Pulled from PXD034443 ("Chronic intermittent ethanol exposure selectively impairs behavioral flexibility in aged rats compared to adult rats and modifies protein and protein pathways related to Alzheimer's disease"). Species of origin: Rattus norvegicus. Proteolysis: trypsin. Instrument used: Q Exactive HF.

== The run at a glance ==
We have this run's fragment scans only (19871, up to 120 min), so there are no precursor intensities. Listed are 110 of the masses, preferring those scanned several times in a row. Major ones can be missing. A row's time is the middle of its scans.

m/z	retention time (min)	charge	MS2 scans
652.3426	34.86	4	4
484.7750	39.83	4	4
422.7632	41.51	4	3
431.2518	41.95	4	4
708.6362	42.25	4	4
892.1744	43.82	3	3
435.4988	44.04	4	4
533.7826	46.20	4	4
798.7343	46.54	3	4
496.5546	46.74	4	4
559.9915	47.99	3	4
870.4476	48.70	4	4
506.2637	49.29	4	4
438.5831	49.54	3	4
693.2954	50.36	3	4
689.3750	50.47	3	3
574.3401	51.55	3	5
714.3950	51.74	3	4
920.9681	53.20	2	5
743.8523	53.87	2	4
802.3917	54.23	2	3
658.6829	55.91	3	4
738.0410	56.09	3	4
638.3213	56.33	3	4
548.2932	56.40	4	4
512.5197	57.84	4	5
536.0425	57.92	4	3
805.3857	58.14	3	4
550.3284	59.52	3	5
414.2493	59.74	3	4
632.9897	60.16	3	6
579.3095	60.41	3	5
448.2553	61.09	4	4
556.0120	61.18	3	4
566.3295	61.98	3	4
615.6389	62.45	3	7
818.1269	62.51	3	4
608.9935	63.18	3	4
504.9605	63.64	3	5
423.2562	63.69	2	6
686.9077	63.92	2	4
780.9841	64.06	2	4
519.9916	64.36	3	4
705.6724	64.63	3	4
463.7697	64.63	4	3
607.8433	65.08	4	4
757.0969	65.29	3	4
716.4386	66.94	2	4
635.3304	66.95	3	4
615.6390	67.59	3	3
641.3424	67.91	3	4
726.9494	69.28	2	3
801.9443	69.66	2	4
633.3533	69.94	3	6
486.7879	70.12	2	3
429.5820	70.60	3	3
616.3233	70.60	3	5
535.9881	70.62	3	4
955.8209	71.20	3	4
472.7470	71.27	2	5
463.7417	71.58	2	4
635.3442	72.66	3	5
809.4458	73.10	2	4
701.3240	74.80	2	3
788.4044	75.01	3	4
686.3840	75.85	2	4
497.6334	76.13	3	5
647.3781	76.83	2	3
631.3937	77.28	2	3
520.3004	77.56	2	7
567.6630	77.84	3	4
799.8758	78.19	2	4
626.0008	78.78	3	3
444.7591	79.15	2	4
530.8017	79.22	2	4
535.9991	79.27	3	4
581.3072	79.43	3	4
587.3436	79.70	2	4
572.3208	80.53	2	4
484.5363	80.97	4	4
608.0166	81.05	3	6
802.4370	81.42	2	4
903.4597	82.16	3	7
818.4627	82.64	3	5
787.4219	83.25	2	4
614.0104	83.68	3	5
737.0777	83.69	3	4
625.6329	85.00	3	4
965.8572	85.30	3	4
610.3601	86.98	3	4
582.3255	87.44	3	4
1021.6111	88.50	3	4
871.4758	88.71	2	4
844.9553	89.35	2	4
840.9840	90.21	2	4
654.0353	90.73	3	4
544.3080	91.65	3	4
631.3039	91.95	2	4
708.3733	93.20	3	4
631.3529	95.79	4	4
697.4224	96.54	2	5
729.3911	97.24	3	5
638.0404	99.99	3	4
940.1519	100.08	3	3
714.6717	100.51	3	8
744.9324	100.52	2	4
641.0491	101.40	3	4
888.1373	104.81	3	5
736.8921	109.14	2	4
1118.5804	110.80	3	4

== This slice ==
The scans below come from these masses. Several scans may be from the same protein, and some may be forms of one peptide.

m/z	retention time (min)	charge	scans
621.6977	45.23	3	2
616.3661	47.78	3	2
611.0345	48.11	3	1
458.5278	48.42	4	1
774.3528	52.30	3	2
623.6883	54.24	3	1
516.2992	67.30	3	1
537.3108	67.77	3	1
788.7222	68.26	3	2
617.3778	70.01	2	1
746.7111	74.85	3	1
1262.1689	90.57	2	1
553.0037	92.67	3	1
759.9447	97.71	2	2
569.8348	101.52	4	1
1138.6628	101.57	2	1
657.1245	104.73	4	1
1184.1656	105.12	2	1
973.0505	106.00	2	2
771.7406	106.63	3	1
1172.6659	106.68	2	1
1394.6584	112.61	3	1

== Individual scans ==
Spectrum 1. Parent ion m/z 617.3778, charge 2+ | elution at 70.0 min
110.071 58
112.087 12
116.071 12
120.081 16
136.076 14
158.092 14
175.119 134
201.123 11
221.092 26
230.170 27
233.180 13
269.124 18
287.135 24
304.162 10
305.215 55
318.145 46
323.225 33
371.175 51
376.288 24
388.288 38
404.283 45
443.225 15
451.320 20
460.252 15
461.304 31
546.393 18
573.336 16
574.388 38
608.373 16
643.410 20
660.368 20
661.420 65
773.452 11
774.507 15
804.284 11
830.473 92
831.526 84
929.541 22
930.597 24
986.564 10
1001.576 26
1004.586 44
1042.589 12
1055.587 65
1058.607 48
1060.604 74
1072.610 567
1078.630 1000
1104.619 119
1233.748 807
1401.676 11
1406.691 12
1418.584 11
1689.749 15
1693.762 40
Candidate: [TMTpro]-VGLSIGVER (confidence 99%)
From: Histidine--tRNA ligase, cytoplasmic (Hars1, Q4QQV4)
Identified fragments:
| m/z | ion |
|---|---|
| 1233.748 | prec |
| 175.119 | y1 |
| 830.473 | y8 |
| 831.526 | b6 |
| 661.420 | b4 |
| 305.215 | intact tag |
| 404.283 | b1 |
| 574.388 | b3 |
| 461.304 | b2 |
| 930.597 | b7 |
| 376.288 | a1 |
| 287.135 | y2-NH3 |
| 660.368 | y6 |
| 643.410 | b4-H2O |
| 546.393 | a3 |
| 573.336 | y5 |
| 608.373 | prec-H2O²⁺ |
| 774.507 | b5 |
| 460.252 | y4 |
| 443.225 | y4-NH3 |
| 158.092 | y1-NH3 |
| 112.087 | immonium R-NH3 |
| 773.452 | y7 |
| 304.162 | y2 |

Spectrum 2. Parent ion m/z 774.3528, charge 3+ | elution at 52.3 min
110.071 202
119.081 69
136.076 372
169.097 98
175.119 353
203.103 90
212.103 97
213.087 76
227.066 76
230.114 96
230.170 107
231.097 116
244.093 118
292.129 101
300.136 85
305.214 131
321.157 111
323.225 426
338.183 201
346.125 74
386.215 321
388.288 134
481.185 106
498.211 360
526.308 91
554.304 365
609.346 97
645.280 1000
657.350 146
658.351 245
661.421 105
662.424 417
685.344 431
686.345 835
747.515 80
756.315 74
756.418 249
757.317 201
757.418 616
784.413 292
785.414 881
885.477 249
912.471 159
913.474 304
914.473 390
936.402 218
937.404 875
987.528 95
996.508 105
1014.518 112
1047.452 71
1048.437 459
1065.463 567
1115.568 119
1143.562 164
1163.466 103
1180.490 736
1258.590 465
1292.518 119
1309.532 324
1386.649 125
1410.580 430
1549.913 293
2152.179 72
Candidate: TQRPAMVQTEDQYQFC[Carbamidomethyl]YR (confidence 99%)
From: protein-tyrosine-phosphatase (Ptprd, A0A8I6AEM0)
Identified fragments:
| m/z | ion |
|---|---|
| 645.280 | y4 |
| 1065.463 | b17-NH3²⁺ |
| 685.344 | b6 |
| 136.076 | immonium Y |
| 554.304 | b5 |
| 498.211 | y3 |
| 175.119 | y1 |
| 386.215 | b3 |
| 784.413 | b7 |
| 756.418 | a7 |
| 936.402 | y6 |
| 338.183 | y2 |
| 912.471 | b8 |
| 657.350 | a6 |
| 321.157 | y2-NH3 |
| 481.185 | y3-NH3 |
| 212.103 | b2-H2O |
| 230.114 | b2 |
| 526.308 | a5 |
| 300.136 | int(PAM) |
| 213.087 | b2-NH3 |
| 756.315 | y5-NH3 |
| 346.125 | int(TED) |

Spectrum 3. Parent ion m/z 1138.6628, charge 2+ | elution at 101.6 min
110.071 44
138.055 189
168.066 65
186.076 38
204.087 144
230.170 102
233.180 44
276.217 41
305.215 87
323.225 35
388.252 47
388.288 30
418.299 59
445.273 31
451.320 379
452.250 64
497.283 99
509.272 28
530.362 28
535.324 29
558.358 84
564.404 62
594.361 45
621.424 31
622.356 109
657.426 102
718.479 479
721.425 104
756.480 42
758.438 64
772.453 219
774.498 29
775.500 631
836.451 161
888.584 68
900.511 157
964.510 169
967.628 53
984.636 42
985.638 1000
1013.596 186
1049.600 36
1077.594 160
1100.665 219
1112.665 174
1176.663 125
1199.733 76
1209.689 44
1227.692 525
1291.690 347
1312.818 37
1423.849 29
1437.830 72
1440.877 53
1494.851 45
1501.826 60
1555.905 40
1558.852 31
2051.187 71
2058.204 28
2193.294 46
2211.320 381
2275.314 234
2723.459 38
Candidate: [TMTpro]-M[Oxidation]GLVDQLVDPLGPGIK[TMTpro] (confidence 99%)
From: Trifunctional enzyme subunit alpha, mitochondrial (Hadha, Q64428)
Identified fragments:
| m/z | ion |
|---|---|
| 985.638 | y7 |
| 775.500 | y5 |
| 1227.692 | b9-CH4SO |
| 718.479 | y4 |
| 451.320 | y1 |
| 1291.690 | b9 |
| 1100.665 | y8 |
| 772.453 | b5-CH4SO |
| 1013.596 | b7-CH4SO |
| 1112.665 | b8-CH4SO |
| 964.510 | b6 |
| 836.451 | b5 |
| 1077.594 | b7 |
| 900.511 | b6-CH4SO |
| 1176.663 | b8 |
| 622.356 | b3 |
| 721.425 | b4 |
| 657.426 | b4-CH4SO |
| 305.215 | intact tag |
| 558.358 | b3-CH4SO |
| 1199.733 | y9 |
| 1437.830 | b11-CH4SO |
| 888.584 | y6 |
| 452.250 | b1 |
| 564.404 | y2 |
| 1501.826 | b11 |
| 1440.877 | y11 |
| 594.361 | a3 |
| 1494.851 | b12-CH4SO |
| 1555.905 | y12 |
| 1312.818 | y10 |
| 1049.600 | a7 |
| 1558.852 | b12 |
| 621.424 | y3 |
| 445.273 | b2-CH4SO |
| 535.324 | int(PLGPGI) |
| 1423.849 | y11-NH3 |
| 509.272 | b2 |

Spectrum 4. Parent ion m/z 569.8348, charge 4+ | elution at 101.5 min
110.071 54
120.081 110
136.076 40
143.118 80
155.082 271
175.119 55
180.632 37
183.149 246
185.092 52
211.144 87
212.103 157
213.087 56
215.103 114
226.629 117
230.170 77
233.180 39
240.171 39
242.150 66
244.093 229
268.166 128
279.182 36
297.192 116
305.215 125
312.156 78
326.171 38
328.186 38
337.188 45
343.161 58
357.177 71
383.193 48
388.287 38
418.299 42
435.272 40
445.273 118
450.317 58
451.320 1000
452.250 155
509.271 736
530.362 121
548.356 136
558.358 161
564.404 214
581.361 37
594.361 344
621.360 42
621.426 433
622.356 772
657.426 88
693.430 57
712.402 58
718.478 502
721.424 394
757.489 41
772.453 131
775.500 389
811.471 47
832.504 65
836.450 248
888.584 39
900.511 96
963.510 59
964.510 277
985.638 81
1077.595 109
The same neutral mass as scan 3, in a different charge state and at about the same time. Shared peaks include that scan's b7, y1, y2, y3, y4, y5, y6 and y7.
Candidate: [TMTpro]-M[Oxidation]GLVDQLVDPLGPGIK[TMTpro] (confidence 99%)
From: Trifunctional enzyme subunit alpha, mitochondrial (Hadha, Q64428)
Identified fragments:
| m/z | ion |
|---|---|
| 451.320 | y1 |
| 622.356 | b3 |
| 509.271 | b2 |
| 718.478 | y4 |
| 621.426 | y3 |
| 721.424 | b4 |
| 775.500 | y5 |
| 594.361 | a3 |
| 964.510 | b6 |
| 155.082 | int(GP) |
| 836.450 | b5 |
| 183.149 | int(PL-CO) |
| 244.093 | int(DQ) |
| 564.404 | y2 |
| 558.358 | b3-CH4SO |
| 212.103 | int(GPG) |
| 452.250 | b1 |
| 772.453 | b5-CH4SO |
| 268.166 | int(PLG) |
| 305.215 | intact tag |
| 445.273 | b2-CH4SO |
| 215.103 | int(VD) |
| 1077.595 | b7 |
| 900.511 | b6-CH4SO |
| 657.426 | b4-CH4SO |
| 211.144 | int(PL) |
| 985.638 | y7 |
| 312.156 | int(VDP) |
| 357.177 | int(DQL) |
| 242.150 | int(QL) |
| 343.161 | int(VDQ) |
| 693.430 | a4 |
| 213.087 | int(DP) |
| 185.092 | int(DP-CO) |
| 383.193 | int(DPLG) |
| 888.584 | y6 |
| 328.186 | int(LVD) |
| 326.171 | int(DPL) |

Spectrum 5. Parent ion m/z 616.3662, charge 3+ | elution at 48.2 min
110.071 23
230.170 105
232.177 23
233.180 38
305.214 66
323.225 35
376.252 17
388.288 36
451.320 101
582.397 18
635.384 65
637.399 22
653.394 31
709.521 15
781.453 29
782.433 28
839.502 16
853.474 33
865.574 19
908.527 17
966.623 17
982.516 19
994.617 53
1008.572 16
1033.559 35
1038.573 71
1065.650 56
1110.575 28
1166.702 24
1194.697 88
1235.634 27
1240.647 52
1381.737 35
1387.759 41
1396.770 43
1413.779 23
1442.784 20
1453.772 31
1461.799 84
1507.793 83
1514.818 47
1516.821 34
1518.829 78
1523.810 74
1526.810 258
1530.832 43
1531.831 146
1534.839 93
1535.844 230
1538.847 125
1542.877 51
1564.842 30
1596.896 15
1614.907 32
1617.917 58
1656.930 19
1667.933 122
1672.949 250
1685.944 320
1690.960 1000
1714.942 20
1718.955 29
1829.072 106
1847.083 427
Candidate: [TMTpro]-K[TMTpro]QEAEW[Oxidation]K[TMTpro] (confidence 40%) or none of these (confidence 60%)
From: Clathrin light chain A (Clta, P08081), if the peptide is right
Identified fragments:
| m/z | ion |
|---|---|
| 1847.083 | prec |
| 451.320 | y1 |
| 1194.697 | b5 |
| 305.214 | intact tag |
| 635.384 | y2-H2O |
| 1065.650 | b4 |
| 994.617 | b3 |
| 1396.770 | b6 |
| 853.474 | y4 |
| 653.394 | y2 |
| 1110.575 | y6 |
| 782.433 | y3 |
| 1166.702 | a5 |
| 865.574 | b2 |
| 982.516 | y5 |
| 966.623 | a3 |
| 709.521 | a1 |

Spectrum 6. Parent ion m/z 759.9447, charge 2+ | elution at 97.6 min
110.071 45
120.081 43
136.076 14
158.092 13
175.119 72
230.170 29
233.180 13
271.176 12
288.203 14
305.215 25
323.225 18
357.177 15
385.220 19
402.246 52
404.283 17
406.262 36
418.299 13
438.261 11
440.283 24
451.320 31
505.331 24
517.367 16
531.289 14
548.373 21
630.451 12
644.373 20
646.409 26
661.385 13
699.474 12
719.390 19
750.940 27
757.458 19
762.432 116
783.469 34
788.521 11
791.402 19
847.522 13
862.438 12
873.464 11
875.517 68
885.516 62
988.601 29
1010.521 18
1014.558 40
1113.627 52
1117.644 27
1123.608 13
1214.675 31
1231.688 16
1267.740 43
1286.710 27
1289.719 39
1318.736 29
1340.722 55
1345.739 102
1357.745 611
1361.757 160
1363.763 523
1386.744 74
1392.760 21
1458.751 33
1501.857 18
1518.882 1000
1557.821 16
Candidate: [TMTpro]-ELSQLLENIR (confidence 45%) or [TMTpro]-ELSQLLNEIR (confidence 25%) or none of these (confidence 30%)
Two adjacent residues could be the other way round.
Identified fragments under the best match:
| m/z | ion |
|---|---|
| 1518.882 | prec |
| 762.432 | b4 |
| 175.119 | y1 |
| 875.517 | b5 |
| 885.516 | y7 |
| 402.246 | y3 |
| 406.262 | a1 |
| 988.601 | b6 |
| 1117.644 | b7 |
| 750.940 | prec-H2O²⁺ |
| 305.215 | intact tag |
| 644.373 | y5 |
| 385.220 | y3-NH3 |
| 757.458 | y6 |
| 1231.688 | b8 |
| 531.289 | y4 |
| 288.203 | y2 |
| 158.092 | y1-NH3 |
| 847.522 | a5 |
| 271.176 | y2-NH3 |

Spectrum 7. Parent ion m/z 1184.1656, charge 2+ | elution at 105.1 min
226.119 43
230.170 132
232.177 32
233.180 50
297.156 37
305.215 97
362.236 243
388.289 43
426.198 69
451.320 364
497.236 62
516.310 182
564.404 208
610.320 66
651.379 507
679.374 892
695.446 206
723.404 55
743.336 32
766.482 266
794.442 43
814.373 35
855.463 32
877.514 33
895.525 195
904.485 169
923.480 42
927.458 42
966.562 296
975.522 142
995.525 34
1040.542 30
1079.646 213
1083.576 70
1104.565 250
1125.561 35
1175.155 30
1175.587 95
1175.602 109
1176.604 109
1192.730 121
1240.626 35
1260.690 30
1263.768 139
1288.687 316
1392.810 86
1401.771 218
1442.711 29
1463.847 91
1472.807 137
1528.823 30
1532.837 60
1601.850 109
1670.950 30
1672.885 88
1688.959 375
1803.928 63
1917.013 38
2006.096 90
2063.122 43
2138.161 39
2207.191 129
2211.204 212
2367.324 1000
Candidate: [TMTpro]-GPGYPQAEALLAEAMLK[TMTpro] (confidence 99%)
From: Endophilin-A1 (Sh3gl2, O35179)
Identified fragments:
| m/z | ion |
|---|---|
| 2367.324 | prec |
| 679.374 | b4 |
| 651.379 | a4 |
| 1688.959 | y13 |
| 451.320 | y1 |
| 1288.687 | b10 |
| 966.562 | y6 |
| 766.482 | y4 |
| 1104.565 | b8 |
| 362.236 | b1 |
| 1401.771 | b11 |
| 1079.646 | y7 |
| 564.404 | y2 |
| 695.446 | y3 |
| 895.525 | y5 |
| 516.310 | b3 |
| 904.485 | b6 |
| 975.522 | b7 |
| 1263.768 | y9 |
| 1472.807 | b12 |
| 1192.730 | y8 |
| 1176.604 | b9 M+1 |
| 1175.602 | b9 |
| 1601.850 | b13 |
| 305.215 | intact tag |
| 1463.847 | y11 |
| 2006.096 | y16 |
| 1672.885 | b14 |
| 1392.810 | y10 |
| 426.198 | int(PQAE) |
| 610.320 | int(PQAEAL) |
| 1803.928 | b15 |
| 497.236 | int(PQAEA) |
| 226.119 | int(PQ) |
| 1917.013 | b16 |
| 297.156 | int(PQA) |
| 877.514 | y5-H2O |
| 1175.155 | prec-H2O²⁺ |
| 1260.690 | a10 |
| 1670.950 | y13-H2O |

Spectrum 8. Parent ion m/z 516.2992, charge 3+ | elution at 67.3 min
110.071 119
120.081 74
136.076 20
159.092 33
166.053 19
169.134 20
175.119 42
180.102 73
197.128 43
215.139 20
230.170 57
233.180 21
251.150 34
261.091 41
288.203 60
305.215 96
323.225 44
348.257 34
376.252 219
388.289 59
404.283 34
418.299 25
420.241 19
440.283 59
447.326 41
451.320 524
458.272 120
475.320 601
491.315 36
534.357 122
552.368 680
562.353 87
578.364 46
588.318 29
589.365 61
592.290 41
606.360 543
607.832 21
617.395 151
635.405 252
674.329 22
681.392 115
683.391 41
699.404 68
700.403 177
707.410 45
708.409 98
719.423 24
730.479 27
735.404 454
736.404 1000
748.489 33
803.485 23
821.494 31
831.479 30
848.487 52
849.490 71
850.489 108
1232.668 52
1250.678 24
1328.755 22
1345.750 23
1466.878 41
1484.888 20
Candidate: [TMTpro]-AVMEIM[Oxidation]TK[TMTpro] (confidence 99%)
From: Endophilin-A1 (Sh3gl2, O35179)
Identified fragments:
| m/z | ion |
|---|---|
| 552.368 | y2 |
| 475.320 | b2 |
| 606.360 | b3 |
| 451.320 | y1 |
| 735.404 | b4 |
| 635.405 | y3-CH4SO |
| 376.252 | b1 |
| 534.357 | y2-H2O |
| 681.392 | y3-H2O |
| 305.215 | intact tag |
| 699.404 | y3 |
| 848.487 | b5 |
| 578.364 | a3 |
| 707.410 | a4 |
| 447.326 | a2 |
| 261.091 | int(ME) |
| 348.257 | a1 |
| 748.489 | y4-CH4SO |

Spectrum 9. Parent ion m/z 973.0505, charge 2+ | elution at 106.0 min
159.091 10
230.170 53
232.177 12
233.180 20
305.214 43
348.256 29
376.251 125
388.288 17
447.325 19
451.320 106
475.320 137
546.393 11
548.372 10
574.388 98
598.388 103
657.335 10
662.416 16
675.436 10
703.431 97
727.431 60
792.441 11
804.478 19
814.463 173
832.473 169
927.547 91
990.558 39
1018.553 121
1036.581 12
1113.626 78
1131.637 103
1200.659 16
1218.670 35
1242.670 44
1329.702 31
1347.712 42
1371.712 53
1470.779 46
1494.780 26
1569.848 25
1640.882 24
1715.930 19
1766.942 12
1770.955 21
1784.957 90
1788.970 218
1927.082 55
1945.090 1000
Candidate: [TMTpro]-AVVEEWLSEFK[TMTpro] (confidence 99%)
From: Hyccin PI4KA lipid kinase complex subunit 2 (Hycc2, A0ABK0LQQ4)
Identified fragments:
| m/z | ion |
|---|---|
| 1945.090 | prec |
| 814.463 | y4 |
| 832.473 | b5 |
| 475.320 | b2 |
| 376.251 | b1 |
| 1018.553 | b6 |
| 451.320 | y1 |
| 598.388 | y2 |
| 1131.637 | b7 |
| 574.388 | b3 |
| 703.431 | b4 |
| 927.547 | y5 |
| 1113.626 | y6 |
| 727.431 | y3 |
| 1371.712 | y8 |
| 1470.779 | y9 |
| 1242.670 | y7 |
| 305.214 | intact tag |
| 1347.712 | b9 |
| 990.558 | a6 |
| 1218.670 | b8 |
| 1329.702 | b9-H2O |
| 348.256 | a1 |
| 1494.780 | b10 |
| 1569.848 | y10 |
| 447.325 | a2 |
| 804.478 | a5 |
| 1200.659 | b8-H2O |
| 546.393 | a3 |
| 159.091 | immonium W |
| 675.436 | a4 |

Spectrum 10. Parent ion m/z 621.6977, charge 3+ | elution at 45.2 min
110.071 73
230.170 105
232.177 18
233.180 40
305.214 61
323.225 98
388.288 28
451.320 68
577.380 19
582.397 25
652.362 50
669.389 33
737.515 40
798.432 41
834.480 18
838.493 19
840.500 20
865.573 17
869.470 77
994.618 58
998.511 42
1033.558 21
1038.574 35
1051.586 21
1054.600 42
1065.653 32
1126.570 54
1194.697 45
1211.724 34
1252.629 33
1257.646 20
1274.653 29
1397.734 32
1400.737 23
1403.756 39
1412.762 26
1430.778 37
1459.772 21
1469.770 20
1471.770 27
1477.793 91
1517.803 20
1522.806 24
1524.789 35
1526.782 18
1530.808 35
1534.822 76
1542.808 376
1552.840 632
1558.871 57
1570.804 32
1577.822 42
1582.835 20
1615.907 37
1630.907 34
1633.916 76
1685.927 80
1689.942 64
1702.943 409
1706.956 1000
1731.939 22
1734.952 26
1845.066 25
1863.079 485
Candidate: [TMTpro]-K[TMTpro]QEAEW[Dioxidation]K[TMTpro] (confidence 40%) or none of these (confidence 60%)
From: Clathrin light chain A (Clta, P08081), if the peptide is right
Identified fragments:
| m/z | ion |
|---|---|
| 1863.079 | prec |
| 869.470 | y4 |
| 451.320 | y1 |
| 305.214 | intact tag |
| 994.618 | b3 |
| 1126.570 | y6 |
| 652.362 | y2-NH3 |
| 1194.697 | b5 |
| 998.511 | y5 |
| 798.432 | y3 |
| 737.515 | b1 |
| 669.389 | y2 |
| 1065.653 | b4 |
| 1412.762 | b6 |
| 865.573 | b2 |

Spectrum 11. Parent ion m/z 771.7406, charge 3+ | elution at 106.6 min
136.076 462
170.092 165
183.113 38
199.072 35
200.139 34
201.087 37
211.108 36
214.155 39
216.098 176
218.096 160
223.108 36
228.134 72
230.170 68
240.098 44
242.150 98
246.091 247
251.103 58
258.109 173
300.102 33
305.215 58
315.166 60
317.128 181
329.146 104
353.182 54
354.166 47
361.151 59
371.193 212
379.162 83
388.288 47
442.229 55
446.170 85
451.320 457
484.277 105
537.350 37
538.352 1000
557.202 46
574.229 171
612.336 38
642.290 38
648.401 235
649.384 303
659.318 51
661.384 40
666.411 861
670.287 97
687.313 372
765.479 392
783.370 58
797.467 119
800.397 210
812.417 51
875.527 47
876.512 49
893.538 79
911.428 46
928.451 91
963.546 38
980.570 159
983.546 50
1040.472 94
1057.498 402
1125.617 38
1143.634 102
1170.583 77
Candidate: NMAEQIIQEIYSQVQSK[TMTpro] (confidence 99%)
From: Transketolase (Tkt, P50137)
Identified fragments:
| m/z | ion |
|---|---|
| 538.352 | y2 |
| 666.411 | y3 |
| 136.076 | immonium Y |
| 451.320 | y1 |
| 1057.498 | b9 |
| 765.479 | y4 |
| 687.313 | b6 |
| 649.384 | y3-NH3 |
| 246.091 | b2 |
| 648.401 | y3-H2O |
| 371.193 | int(EQI) |
| 800.397 | b7 |
| 317.128 | b3 |
| 216.098 | int(SQ) |
| 258.109 | int(EQ) |
| 574.229 | b5 |
| 218.096 | a2 |
| 980.570 | y6 |
| 484.277 | int(EQII) |
| 329.146 | int(AEQ) |
| 1143.634 | y7 |
| 242.150 | int(QI) |
| 670.287 | b6-NH3 |
| 1040.472 | b9-NH3 |
| 928.451 | b8 |
| 446.170 | b4 |
| 379.162 | int(YSQ) |
| 893.538 | y5 |
| 1170.583 | b10 |
| 228.134 | int(QV) |
| 315.166 | int(SQV) |
| 361.151 | int(YSQ-H2O) |
| 251.103 | int(YS) |
| 305.215 | intact tag |
| 783.370 | b7-NH3 |
| 442.229 | int(AEQI) |
| 353.182 | int(EQI-H2O) |
| 659.318 | a6 |
| 876.512 | y5-NH3 |
| 875.527 | y5-H2O |
| 911.428 | b8-NH3 |
| 557.202 | b5-NH3 |
| 240.098 | int(EQ-H2O) |
| 214.155 | int(QI-CO) |
| 963.546 | y6-NH3 |
| 1125.617 | y7-H2O |
| 201.087 | int(AE) |
| 223.108 | int(YS-CO) |
| 200.139 | int(QV-CO) |
| 300.102 | b3-NH3 |

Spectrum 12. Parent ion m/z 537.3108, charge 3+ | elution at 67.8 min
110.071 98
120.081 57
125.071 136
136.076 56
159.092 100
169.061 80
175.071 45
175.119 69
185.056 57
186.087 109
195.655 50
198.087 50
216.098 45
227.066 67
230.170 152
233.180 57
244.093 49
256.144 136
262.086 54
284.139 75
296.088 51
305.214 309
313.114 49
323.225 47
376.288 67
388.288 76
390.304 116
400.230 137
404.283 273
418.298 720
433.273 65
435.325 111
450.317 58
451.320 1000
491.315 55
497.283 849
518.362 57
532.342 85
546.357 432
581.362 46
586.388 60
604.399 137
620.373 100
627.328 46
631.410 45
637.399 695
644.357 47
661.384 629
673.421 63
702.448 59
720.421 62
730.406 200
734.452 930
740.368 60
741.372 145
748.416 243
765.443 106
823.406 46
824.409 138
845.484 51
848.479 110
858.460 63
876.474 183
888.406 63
Candidate: [TMTpro]-LQDSQPWK[TMTpro] (confidence 99%)
From: Nucleoporin 205 (Nup205, A0A8I5ZJ67)
Identified fragments:
| m/z | ion |
|---|---|
| 451.320 | y1 |
| 734.452 | y3 |
| 418.298 | b1 |
| 637.399 | y2 |
| 661.384 | b3 |
| 546.357 | b2 |
| 305.214 | intact tag |
| 748.416 | b4 |
| 730.406 | b4-H2O |
| 876.474 | b5 |
| 256.144 | int(PW-CO) |
| 390.304 | a1 |
| 848.479 | a5 |
| 620.373 | y2-NH3 |
| 159.092 | immonium W |
| 284.139 | int(PW) |
| 858.460 | b5-H2O |
| 720.421 | a4 |
| 518.362 | a2 |
| 845.484 | y4-NH3 |
| 198.087 | int(SQ-H2O) |
| 244.093 | int(QD) |
| 644.357 | b3-NH3 |
| 216.098 | int(SQ) |

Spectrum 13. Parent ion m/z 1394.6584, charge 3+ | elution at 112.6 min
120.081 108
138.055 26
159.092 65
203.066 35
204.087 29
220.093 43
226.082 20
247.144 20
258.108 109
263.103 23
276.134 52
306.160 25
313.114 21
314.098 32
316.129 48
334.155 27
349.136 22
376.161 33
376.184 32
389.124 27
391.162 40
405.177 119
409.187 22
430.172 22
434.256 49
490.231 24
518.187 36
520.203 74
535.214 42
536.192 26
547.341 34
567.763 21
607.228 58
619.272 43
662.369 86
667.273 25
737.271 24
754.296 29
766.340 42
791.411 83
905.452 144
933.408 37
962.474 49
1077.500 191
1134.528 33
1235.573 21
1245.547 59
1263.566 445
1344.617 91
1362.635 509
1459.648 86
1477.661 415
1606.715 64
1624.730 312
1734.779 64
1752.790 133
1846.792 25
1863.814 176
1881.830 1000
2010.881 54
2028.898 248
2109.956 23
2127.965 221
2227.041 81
Candidate: [TMTpro]-ELDENGDGEVDFQEFVVLVAALTVAC[Carbamidomethyl]NNFFWENS (confidence 99%)
From: Protein S100-A1 (S100a1, P35467)
Identified fragments:
| m/z | ion |
|---|---|
| 1881.830 | b14 |
| 1362.635 | b10 |
| 1263.566 | b9 |
| 1477.661 | b11 |
| 1624.730 | b12 |
| 2028.898 | b15 |
| 2127.965 | b16 |
| 1077.500 | b7 |
| 1863.814 | b14-H2O |
| 905.452 | b5 |
| 1752.790 | b13 |
| 405.177 | int(FQE) |
| 258.108 | int(QE) |
| 120.081 | immonium F |
| 1344.617 | b10-H2O |
| 1459.648 | b11-H2O |
| 662.369 | b3 |
| 791.411 | b4 |
| 2227.041 | b17 |
| 520.203 | int(DFQE) |
| 159.092 | immonium W |
| 1734.779 | b13-H2O |
| 1606.715 | b12-H2O |
| 1245.547 | b9-H2O |
| 2010.881 | b15-H2O |
| 276.134 | int(FQ) |
| 434.256 | b1 |
| 962.474 | b6 |
| 316.129 | int(WE) |
| 220.093 | y2 |
| 535.214 | y4 |
| 391.162 | int(DFQ) |
| 518.187 | y4-NH3 |
| 203.066 | y2-NH3 |
| 547.341 | b2 |
| 376.161 | int(NNF) |
| 1134.528 | b8 |
| 376.184 | int(EFV) |
| 334.155 | int(FW) |
| 389.124 | int(C[Carbamidomethyl]NN) |
| 536.192 | int(C[Carbamidomethyl]NNF) |
| 306.160 | int(FW-CO) |
| 490.231 | int(VDFQ) |
| 263.103 | int(DF) |
| 2109.956 | b16-H2O |
| 409.187 | int(NFF) |
| 430.172 | int(WEN) |
| 349.136 | y3 |
| 1235.573 | a9 |
| 247.144 | int(FV) |

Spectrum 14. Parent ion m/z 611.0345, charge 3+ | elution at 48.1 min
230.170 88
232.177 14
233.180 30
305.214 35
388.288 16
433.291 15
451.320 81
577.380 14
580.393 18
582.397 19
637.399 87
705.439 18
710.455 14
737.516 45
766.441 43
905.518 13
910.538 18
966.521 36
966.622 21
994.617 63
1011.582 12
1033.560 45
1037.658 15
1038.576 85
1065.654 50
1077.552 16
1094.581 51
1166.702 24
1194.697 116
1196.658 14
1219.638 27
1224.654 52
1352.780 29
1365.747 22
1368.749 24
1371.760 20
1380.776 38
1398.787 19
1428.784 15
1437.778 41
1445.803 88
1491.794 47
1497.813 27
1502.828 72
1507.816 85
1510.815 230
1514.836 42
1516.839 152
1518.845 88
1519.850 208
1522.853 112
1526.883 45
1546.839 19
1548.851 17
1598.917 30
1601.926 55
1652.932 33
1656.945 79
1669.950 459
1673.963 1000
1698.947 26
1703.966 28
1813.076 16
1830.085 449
Candidate: [TMTpro]-K[TMTpro]QEAEWK[TMTpro] (confidence 90%)
From: Clathrin light chain A (Clta, P08081)
Identified fragments:
| m/z | ion |
|---|---|
| 1194.697 | b5 |
| 637.399 | y2 |
| 451.320 | y1 |
| 994.617 | b3 |
| 1094.581 | y6 |
| 1065.654 | b4 |
| 737.516 | b1 |
| 766.441 | y3 |
| 1380.776 | b6 |
| 966.521 | y5 |
| 305.214 | intact tag |
| 1352.780 | a6 |
| 1166.702 | a5 |
| 966.622 | a3 |
| 1077.552 | y6-NH3 |
| 433.291 | b2²⁺ |
| 1037.658 | a4 |

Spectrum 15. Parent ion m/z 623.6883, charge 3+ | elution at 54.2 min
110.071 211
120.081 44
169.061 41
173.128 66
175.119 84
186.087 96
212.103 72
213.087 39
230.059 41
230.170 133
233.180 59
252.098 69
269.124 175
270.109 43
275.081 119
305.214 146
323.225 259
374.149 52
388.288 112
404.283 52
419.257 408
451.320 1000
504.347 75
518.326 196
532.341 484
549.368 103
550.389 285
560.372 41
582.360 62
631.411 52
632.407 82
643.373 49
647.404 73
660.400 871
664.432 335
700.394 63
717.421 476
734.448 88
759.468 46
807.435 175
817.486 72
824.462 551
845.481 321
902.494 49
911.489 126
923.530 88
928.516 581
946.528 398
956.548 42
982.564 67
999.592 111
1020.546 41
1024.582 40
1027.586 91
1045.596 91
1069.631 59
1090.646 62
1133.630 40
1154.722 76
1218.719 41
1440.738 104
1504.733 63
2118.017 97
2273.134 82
Candidate: [TMTpro]-NLQGQTVC[Carbamidomethyl]NVK[TMTpro] (confidence 99%)
From: Nucleoporin 205 (Nup205, A0A8I5ZJ67)
Identified fragments:
| m/z | ion |
|---|---|
| 451.320 | y1 |
| 660.400 | b3 |
| 928.516 | b6-H2O |
| 824.462 | y4 |
| 532.341 | b2 |
| 717.421 | b4 |
| 419.257 | b1 |
| 946.528 | b6 |
| 664.432 | y3 |
| 845.481 | b5 |
| 550.389 | y2 |
| 807.435 | y4-NH3 |
| 305.214 | intact tag |
| 275.081 | int(C[Carbamidomethyl]N) |
| 186.087 | int(QG) |
| 1027.586 | b7-H2O |
| 1045.596 | b7 |
| 923.530 | y5 |
| 632.407 | a3 |
| 504.347 | a2 |
| 647.404 | y3-NH3 |
| 817.486 | a5 |
| 700.394 | b4-NH3 |
| 374.149 | int(VC[Carbamidomethyl]N) |
| 643.373 | b3-NH3 |
| 1024.582 | y6 |

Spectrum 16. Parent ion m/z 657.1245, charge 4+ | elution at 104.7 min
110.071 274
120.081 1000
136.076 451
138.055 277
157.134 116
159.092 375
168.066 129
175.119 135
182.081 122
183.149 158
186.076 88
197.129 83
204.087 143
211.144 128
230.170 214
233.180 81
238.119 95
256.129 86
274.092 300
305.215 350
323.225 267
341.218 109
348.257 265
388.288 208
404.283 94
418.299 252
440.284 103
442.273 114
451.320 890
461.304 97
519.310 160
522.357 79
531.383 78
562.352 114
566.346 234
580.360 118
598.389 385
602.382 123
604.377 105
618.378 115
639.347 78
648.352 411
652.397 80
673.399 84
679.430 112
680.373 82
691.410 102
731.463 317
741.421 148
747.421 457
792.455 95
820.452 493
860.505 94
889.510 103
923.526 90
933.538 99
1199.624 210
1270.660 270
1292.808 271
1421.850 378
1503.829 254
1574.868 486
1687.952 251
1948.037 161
Candidate: [TMTpro]-VDEVIK[TMTpro]EWEGSFFK[TMTpro] (confidence 99%)
From: RCG34143 (Krt222, A6HIX3)
Identified fragments:
| m/z | ion |
|---|---|
| 120.081 | immonium F |
| 451.320 | y1 |
| 747.421 | b4 |
| 648.352 | b3 |
| 598.389 | y2 |
| 1421.850 | b7 |
| 159.092 | immonium W |
| 305.215 | intact tag |
| 1292.808 | b6 |
| 519.310 | b2 |
| 889.510 | y5 |
| 860.505 | b5 |
| 404.283 | b1 |

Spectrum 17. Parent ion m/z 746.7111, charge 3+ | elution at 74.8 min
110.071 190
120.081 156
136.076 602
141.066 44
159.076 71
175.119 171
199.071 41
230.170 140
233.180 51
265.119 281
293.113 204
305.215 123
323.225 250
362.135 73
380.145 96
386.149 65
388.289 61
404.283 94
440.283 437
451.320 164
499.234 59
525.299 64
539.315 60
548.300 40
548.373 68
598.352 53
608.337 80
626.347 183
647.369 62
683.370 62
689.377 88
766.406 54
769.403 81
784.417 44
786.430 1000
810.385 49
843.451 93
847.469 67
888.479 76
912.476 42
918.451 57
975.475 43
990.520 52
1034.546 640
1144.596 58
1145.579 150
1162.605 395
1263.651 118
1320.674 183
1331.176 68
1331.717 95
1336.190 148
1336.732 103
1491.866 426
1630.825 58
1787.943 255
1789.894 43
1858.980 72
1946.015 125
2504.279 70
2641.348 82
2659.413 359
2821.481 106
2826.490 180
Candidate: [TMTpro]-YESAYGTQFTPC[Carbamidomethyl]QLLR (confidence 90%)
From: Trifunctional enzyme subunit alpha, mitochondrial (Hadha, Q64428)
Identified fragments:
| m/z | ion |
|---|---|
| 786.430 | y6 |
| 1034.546 | y8 |
| 136.076 | immonium Y |
| 440.283 | a1 |
| 1162.605 | y9 |
| 1320.674 | y11 |
| 175.119 | y1 |
| 120.081 | immonium F |
| 1145.579 | y9-NH3 |
| 305.215 | intact tag |
| 1263.651 | y10 |
| 689.377 | y5 |
| 769.403 | y6-NH3 |
| 159.076 | int(SA) |
| 386.149 | int(PC[Carbamidomethyl]Q) |
| 499.234 | int(PC[Carbamidomethyl]QL) |
| 1144.596 | y9-H2O |
| 918.451 | b5 |
| 141.066 | int(SA-H2O) |
| 975.475 | b6 |

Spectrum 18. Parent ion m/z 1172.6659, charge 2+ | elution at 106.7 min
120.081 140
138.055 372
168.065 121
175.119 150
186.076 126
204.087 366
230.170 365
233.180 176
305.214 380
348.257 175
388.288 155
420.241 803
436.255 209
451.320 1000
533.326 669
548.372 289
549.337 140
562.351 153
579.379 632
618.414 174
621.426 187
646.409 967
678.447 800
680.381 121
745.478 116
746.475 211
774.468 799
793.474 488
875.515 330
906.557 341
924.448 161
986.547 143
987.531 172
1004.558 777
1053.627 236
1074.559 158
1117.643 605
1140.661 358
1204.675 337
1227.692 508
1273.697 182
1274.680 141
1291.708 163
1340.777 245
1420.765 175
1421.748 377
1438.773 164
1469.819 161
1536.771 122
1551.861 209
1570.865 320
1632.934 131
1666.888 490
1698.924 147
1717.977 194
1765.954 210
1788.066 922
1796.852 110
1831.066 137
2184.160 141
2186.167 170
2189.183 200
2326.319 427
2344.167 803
Candidate: [TMTpro]-DLLQTELSSFLDVQK[TMTpro] (confidence 99%)
From: Protein S100-A1 (S100a1, P35467)
Identified fragments:
| m/z | ion |
|---|---|
| 451.320 | y1 |
| 646.409 | b3 |
| 420.241 | b1 |
| 678.447 | y3 |
| 774.468 | b4 |
| 1004.558 | b6 |
| 533.326 | b2 |
| 579.379 | y2 |
| 1117.643 | b7 |
| 1227.692 | y8 |
| 1666.888 | b12 |
| 793.474 | y4 |
| 305.214 | intact tag |
| 1421.748 | b10-NH3 |
| 1140.661 | y7 |
| 906.557 | y5 |
| 1204.675 | b8 |
| 875.515 | b5 |
| 1570.865 | y11 |
| 1340.777 | y9 |
| 1053.627 | y6 |
| 746.475 | a4 |
| 1765.954 | b13 |
| 1551.861 | b11 |
| 1273.697 | b9-H2O |
| 1420.765 | b10-H2O |
| 618.414 | a3 |
| 987.531 | b6-NH3 |
| 1438.773 | b10 |
| 1291.708 | b9 |
| 1469.819 | y10 |
| 562.351 | y2-NH3 |
| 1698.924 | y12 |
| 986.547 | b6-H2O |
| 1274.680 | b9-NH3 |
| 120.081 | immonium F |

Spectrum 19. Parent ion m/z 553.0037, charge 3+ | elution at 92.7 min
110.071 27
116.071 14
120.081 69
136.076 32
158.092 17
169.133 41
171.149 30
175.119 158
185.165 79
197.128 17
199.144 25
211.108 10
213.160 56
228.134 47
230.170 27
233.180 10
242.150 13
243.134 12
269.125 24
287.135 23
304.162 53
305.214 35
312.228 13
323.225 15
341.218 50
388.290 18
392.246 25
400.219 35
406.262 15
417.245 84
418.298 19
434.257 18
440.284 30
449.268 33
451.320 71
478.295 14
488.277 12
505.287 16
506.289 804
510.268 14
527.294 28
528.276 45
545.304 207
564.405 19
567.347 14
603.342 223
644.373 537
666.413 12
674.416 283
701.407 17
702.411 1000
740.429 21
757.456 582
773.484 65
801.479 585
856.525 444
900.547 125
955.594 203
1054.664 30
Candidate: [TMTpro]-SGGPVVVLVQLER (confidence 99%)
From: U5 small nuclear ribonucleoprotein 200 kDa helicase (Snrnp200, F1LNJ2)
Identified fragments:
| m/z | ion |
|---|---|
| 702.411 | b5 |
| 506.289 | b3 |
| 801.479 | b6 |
| 757.456 | y6 |
| 644.373 | y5 |
| 856.525 | y7 |
| 674.416 | a5 |
| 603.342 | b4 |
| 545.304 | y4 |
| 955.594 | y8 |
| 175.119 | y1 |
| 900.547 | b7 |
| 417.245 | y3 |
| 185.165 | int(VL-CO) |
| 773.484 | a6 |
| 213.160 | int(VL) |
| 304.162 | y2 |
| 341.218 | int(LVQ) |
| 228.134 | int(VQ) |
| 528.276 | y4-NH3 |
| 169.133 | int(PV-CO) |
| 400.219 | y3-NH3 |
| 305.214 | intact tag |
| 449.268 | b2 |
| 440.284 | int(VLVQ) |
| 171.149 | int(VV-CO) |
| 1054.664 | y9 |
| 527.294 | y4-H2O |
| 199.144 | int(VV) |
| 392.246 | b1 |
| 287.135 | y2-NH3 |
| 740.429 | y6-NH3 |
| 197.128 | int(PV) |
| 158.092 | y1-NH3 |
| 478.295 | y8²⁺ |
| 312.228 | int(VVL) |
| 242.150 | int(QL) |
| 243.134 | int(LE) |
| 488.277 | b3-H2O |

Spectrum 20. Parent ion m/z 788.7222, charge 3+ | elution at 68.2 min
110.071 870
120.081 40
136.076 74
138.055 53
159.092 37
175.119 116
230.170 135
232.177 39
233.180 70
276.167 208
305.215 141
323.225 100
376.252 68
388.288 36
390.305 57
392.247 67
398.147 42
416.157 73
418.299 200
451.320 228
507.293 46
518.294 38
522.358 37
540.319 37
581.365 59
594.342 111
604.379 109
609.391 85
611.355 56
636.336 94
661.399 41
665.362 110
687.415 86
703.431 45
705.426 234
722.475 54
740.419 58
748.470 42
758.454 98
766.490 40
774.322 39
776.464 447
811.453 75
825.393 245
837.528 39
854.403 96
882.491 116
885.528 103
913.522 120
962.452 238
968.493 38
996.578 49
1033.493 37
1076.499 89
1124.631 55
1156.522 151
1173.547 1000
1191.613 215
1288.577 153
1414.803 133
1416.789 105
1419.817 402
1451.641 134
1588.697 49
Candidate: [TMTpro]-IWTAHYDPNHC[Carbamidomethyl]FIETR (confidence 99%)
From: Alpha-1,3/1,6-mannosyltransferase ALG2 (Alg2, A6KJG8)
Identified fragments:
| m/z | ion |
|---|---|
| 1173.547 | y9 |
| 110.071 | immonium H |
| 776.464 | b4 |
| 825.393 | y6 |
| 962.452 | y7 |
| 705.426 | b3 |
| 1191.613 | b7 |
| 276.167 | y2 |
| 418.299 | b1 |
| 1288.577 | y10 |
| 1156.522 | y9-NH3 |
| 305.215 | intact tag |
| 1451.641 | y11 |
| 913.522 | b5 |
| 175.119 | y1 |
| 665.362 | y5 |
| 604.379 | b2 |
| 885.528 | a5 |
| 758.454 | b4-H2O |
| 1076.499 | y8 |
| 687.415 | b3-H2O |
| 136.076 | immonium Y |
| 416.157 | int(HYD) |
| 390.305 | a1 |
| 1588.697 | y12 |
| 748.470 | a4 |
| 120.081 | immonium F |
| 518.294 | y4 |
| 159.092 | immonium W |

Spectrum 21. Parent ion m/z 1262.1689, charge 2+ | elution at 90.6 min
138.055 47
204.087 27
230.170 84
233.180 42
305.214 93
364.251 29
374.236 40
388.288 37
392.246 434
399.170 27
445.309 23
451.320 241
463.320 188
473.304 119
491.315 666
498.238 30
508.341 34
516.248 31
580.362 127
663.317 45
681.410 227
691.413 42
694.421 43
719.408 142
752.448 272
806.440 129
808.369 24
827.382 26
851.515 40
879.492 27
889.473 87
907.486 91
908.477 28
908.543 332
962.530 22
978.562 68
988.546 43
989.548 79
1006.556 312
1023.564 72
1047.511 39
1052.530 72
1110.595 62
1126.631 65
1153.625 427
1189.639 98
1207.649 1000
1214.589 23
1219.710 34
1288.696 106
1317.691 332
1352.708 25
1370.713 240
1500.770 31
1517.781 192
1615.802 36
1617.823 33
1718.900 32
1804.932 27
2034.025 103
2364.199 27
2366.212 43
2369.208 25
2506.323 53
Candidate: [TMTpro]-SVPMSTVFYPSDGVATEK[TMTpro] (confidence 99%)
From: Transketolase (Tkt, P50137)
Identified fragments:
| m/z | ion |
|---|---|
| 1207.649 | y9 |
| 491.315 | b2 |
| 392.246 | b1 |
| 1153.625 | b8 |
| 908.543 | y6 |
| 1006.556 | b7 |
| 752.448 | y4 |
| 451.320 | y1 |
| 1370.713 | y10 |
| 681.410 | y3 |
| 1517.781 | y11 |
| 463.320 | a2 |
| 719.408 | b4 |
| 806.440 | b5 |
| 580.362 | y2 |
| 473.304 | b2-H2O |
| 1189.639 | y9-H2O |
| 305.214 | intact tag |
| 907.486 | b6 |
| 889.473 | b6-H2O |
| 1023.564 | y7 |
| 978.562 | a7 |
| 1110.595 | y8 |
| 663.317 | int(PMSTVF) |
| 988.546 | b7-H2O |
| 691.413 | a4 |
| 851.515 | y5 |
| 1615.802 | b12 |
| 516.248 | int(PMSTV) |
| 1500.770 | b11 |
| 364.251 | a1 |
| 879.492 | a6 |
| 1804.932 | y14 |
| 1352.708 | y10-H2O |

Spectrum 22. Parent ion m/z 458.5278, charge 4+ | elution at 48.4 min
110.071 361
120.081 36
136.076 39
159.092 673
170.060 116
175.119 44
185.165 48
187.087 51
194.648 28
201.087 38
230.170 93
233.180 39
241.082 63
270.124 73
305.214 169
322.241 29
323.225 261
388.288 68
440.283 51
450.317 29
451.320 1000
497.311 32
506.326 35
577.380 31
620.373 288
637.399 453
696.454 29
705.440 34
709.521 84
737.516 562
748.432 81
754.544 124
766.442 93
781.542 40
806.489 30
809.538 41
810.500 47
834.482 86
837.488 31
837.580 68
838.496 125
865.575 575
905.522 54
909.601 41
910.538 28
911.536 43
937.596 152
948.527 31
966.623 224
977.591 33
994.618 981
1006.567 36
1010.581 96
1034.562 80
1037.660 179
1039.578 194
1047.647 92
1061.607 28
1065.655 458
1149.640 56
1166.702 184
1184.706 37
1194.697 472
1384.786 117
Same neutral mass as scan 14, at another charge and at about the same time. The peaks in common include that scan's b1, b3, b4, b5, y1, y2 and y3.
Candidate: [TMTpro]-K[TMTpro]QEAEWK[TMTpro] (confidence 99%)
From: Clathrin light chain A (Clta, P08081)
Identified fragments:
| m/z | ion |
|---|---|
| 451.320 | y1 |
| 994.618 | b3 |
| 159.092 | immonium W |
| 865.575 | b2 |
| 737.516 | b1 |
| 1194.697 | b5 |
| 1065.655 | b4 |
| 637.399 | y2 |
| 620.373 | y2-NH3 |
| 966.623 | a3 |
| 1166.702 | a5 |
| 1037.660 | a4 |
| 305.214 | intact tag |
| 766.442 | y3 |
| 1047.647 | b4-H2O |
| 709.521 | a1 |
| 748.432 | y3-H2O |
| 837.580 | a2 |
| 201.087 | int(EA) |
| 977.591 | b3-NH3 |

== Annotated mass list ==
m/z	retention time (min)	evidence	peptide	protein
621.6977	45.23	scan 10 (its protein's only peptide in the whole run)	[TMTpro]-K[TMTpro]QEAEW[Dioxidation]K[TMTpro] (only a guess)	Clta, if the peptide is right (rests on one peptide)
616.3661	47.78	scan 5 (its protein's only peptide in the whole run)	[TMTpro]-K[TMTpro]QEAEW[Oxidation]K[TMTpro] (only a guess)	Clta, if the peptide is right (rests on one peptide)
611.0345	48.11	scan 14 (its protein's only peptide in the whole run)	[TMTpro]-K[TMTpro]QEAEWK[TMTpro]	Clta (rests on one peptide)
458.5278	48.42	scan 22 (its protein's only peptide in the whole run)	[TMTpro]-K[TMTpro]QEAEWK[TMTpro]	Clta (rests on one peptide)
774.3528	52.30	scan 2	TQRPAMVQTEDQYQFC[Carbamidomethyl]YR	Ptprd
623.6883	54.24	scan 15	[TMTpro]-NLQGQTVC[Carbamidomethyl]NVK[TMTpro]	Nup205
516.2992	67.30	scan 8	[TMTpro]-AVMEIM[Oxidation]TK[TMTpro]	Sh3gl2
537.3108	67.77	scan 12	[TMTpro]-LQDSQPWK[TMTpro]	Nup205
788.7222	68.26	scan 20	[TMTpro]-IWTAHYDPNHC[Carbamidomethyl]FIETR	Alg2
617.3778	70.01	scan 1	[TMTpro]-VGLSIGVER	Hars1
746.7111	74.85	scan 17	[TMTpro]-YESAYGTQFTPC[Carbamidomethyl]QLLR	Hadha
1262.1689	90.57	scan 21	[TMTpro]-SVPMSTVFYPSDGVATEK[TMTpro]	Tkt
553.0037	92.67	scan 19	[TMTpro]-SGGPVVVLVQLER	Snrnp200
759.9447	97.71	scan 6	[TMTpro]-ELSQLLENIR (only a guess)	-
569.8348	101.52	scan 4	[TMTpro]-M[Oxidation]GLVDQLVDPLGPGIK[TMTpro]	Hadha
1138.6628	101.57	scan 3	[TMTpro]-M[Oxidation]GLVDQLVDPLGPGIK[TMTpro]	Hadha
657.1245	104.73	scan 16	[TMTpro]-VDEVIK[TMTpro]EWEGSFFK[TMTpro]	Krt222
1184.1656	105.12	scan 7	[TMTpro]-GPGYPQAEALLAEAMLK[TMTpro]	Sh3gl2
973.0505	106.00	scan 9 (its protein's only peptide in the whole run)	[TMTpro]-AVVEEWLSEFK[TMTpro]	Hycc2 (rests on one peptide)
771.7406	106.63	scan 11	NMAEQIIQEIYSQVQSK[TMTpro]	Tkt
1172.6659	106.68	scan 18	[TMTpro]-DLLQTELSSFLDVQK[TMTpro]	S100a1
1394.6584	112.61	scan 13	[TMTpro]-ELDENGDGEVDFQEFVVLVAALTVAC[Carbamidomethyl]NNFFWENS	S100a1

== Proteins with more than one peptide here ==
- Scans 3, 4 and 17: 2 peptides of Trifunctional enzyme subunit alpha, mitochondrial (Hadha, Q64428). These scans cover residues 215-230 and 736-751 of its 763 residues.
- Scans 7 and 8: 2 peptides of Endophilin-A1 (Sh3gl2, O35179). These scans cover residues 46-53 and 83-99 of its 352 residues.
- Scans 11 and 21: 2 peptides of Transketolase (Tkt, P50137). These scans cover residues 265-281 and 439-456 of its 623 residues.
- Scans 12 and 15: 2 peptides of Nucleoporin 205 (Nup205, A0A8I5ZJ67). These scans cover residues 355-362 and 1261-1271 of its 2049 residues.
- Scans 13 and 18: 2 peptides of Protein S100-A1 (S100a1, P35467). These scans cover residues 36-50 and 61-94 of its 94 residues.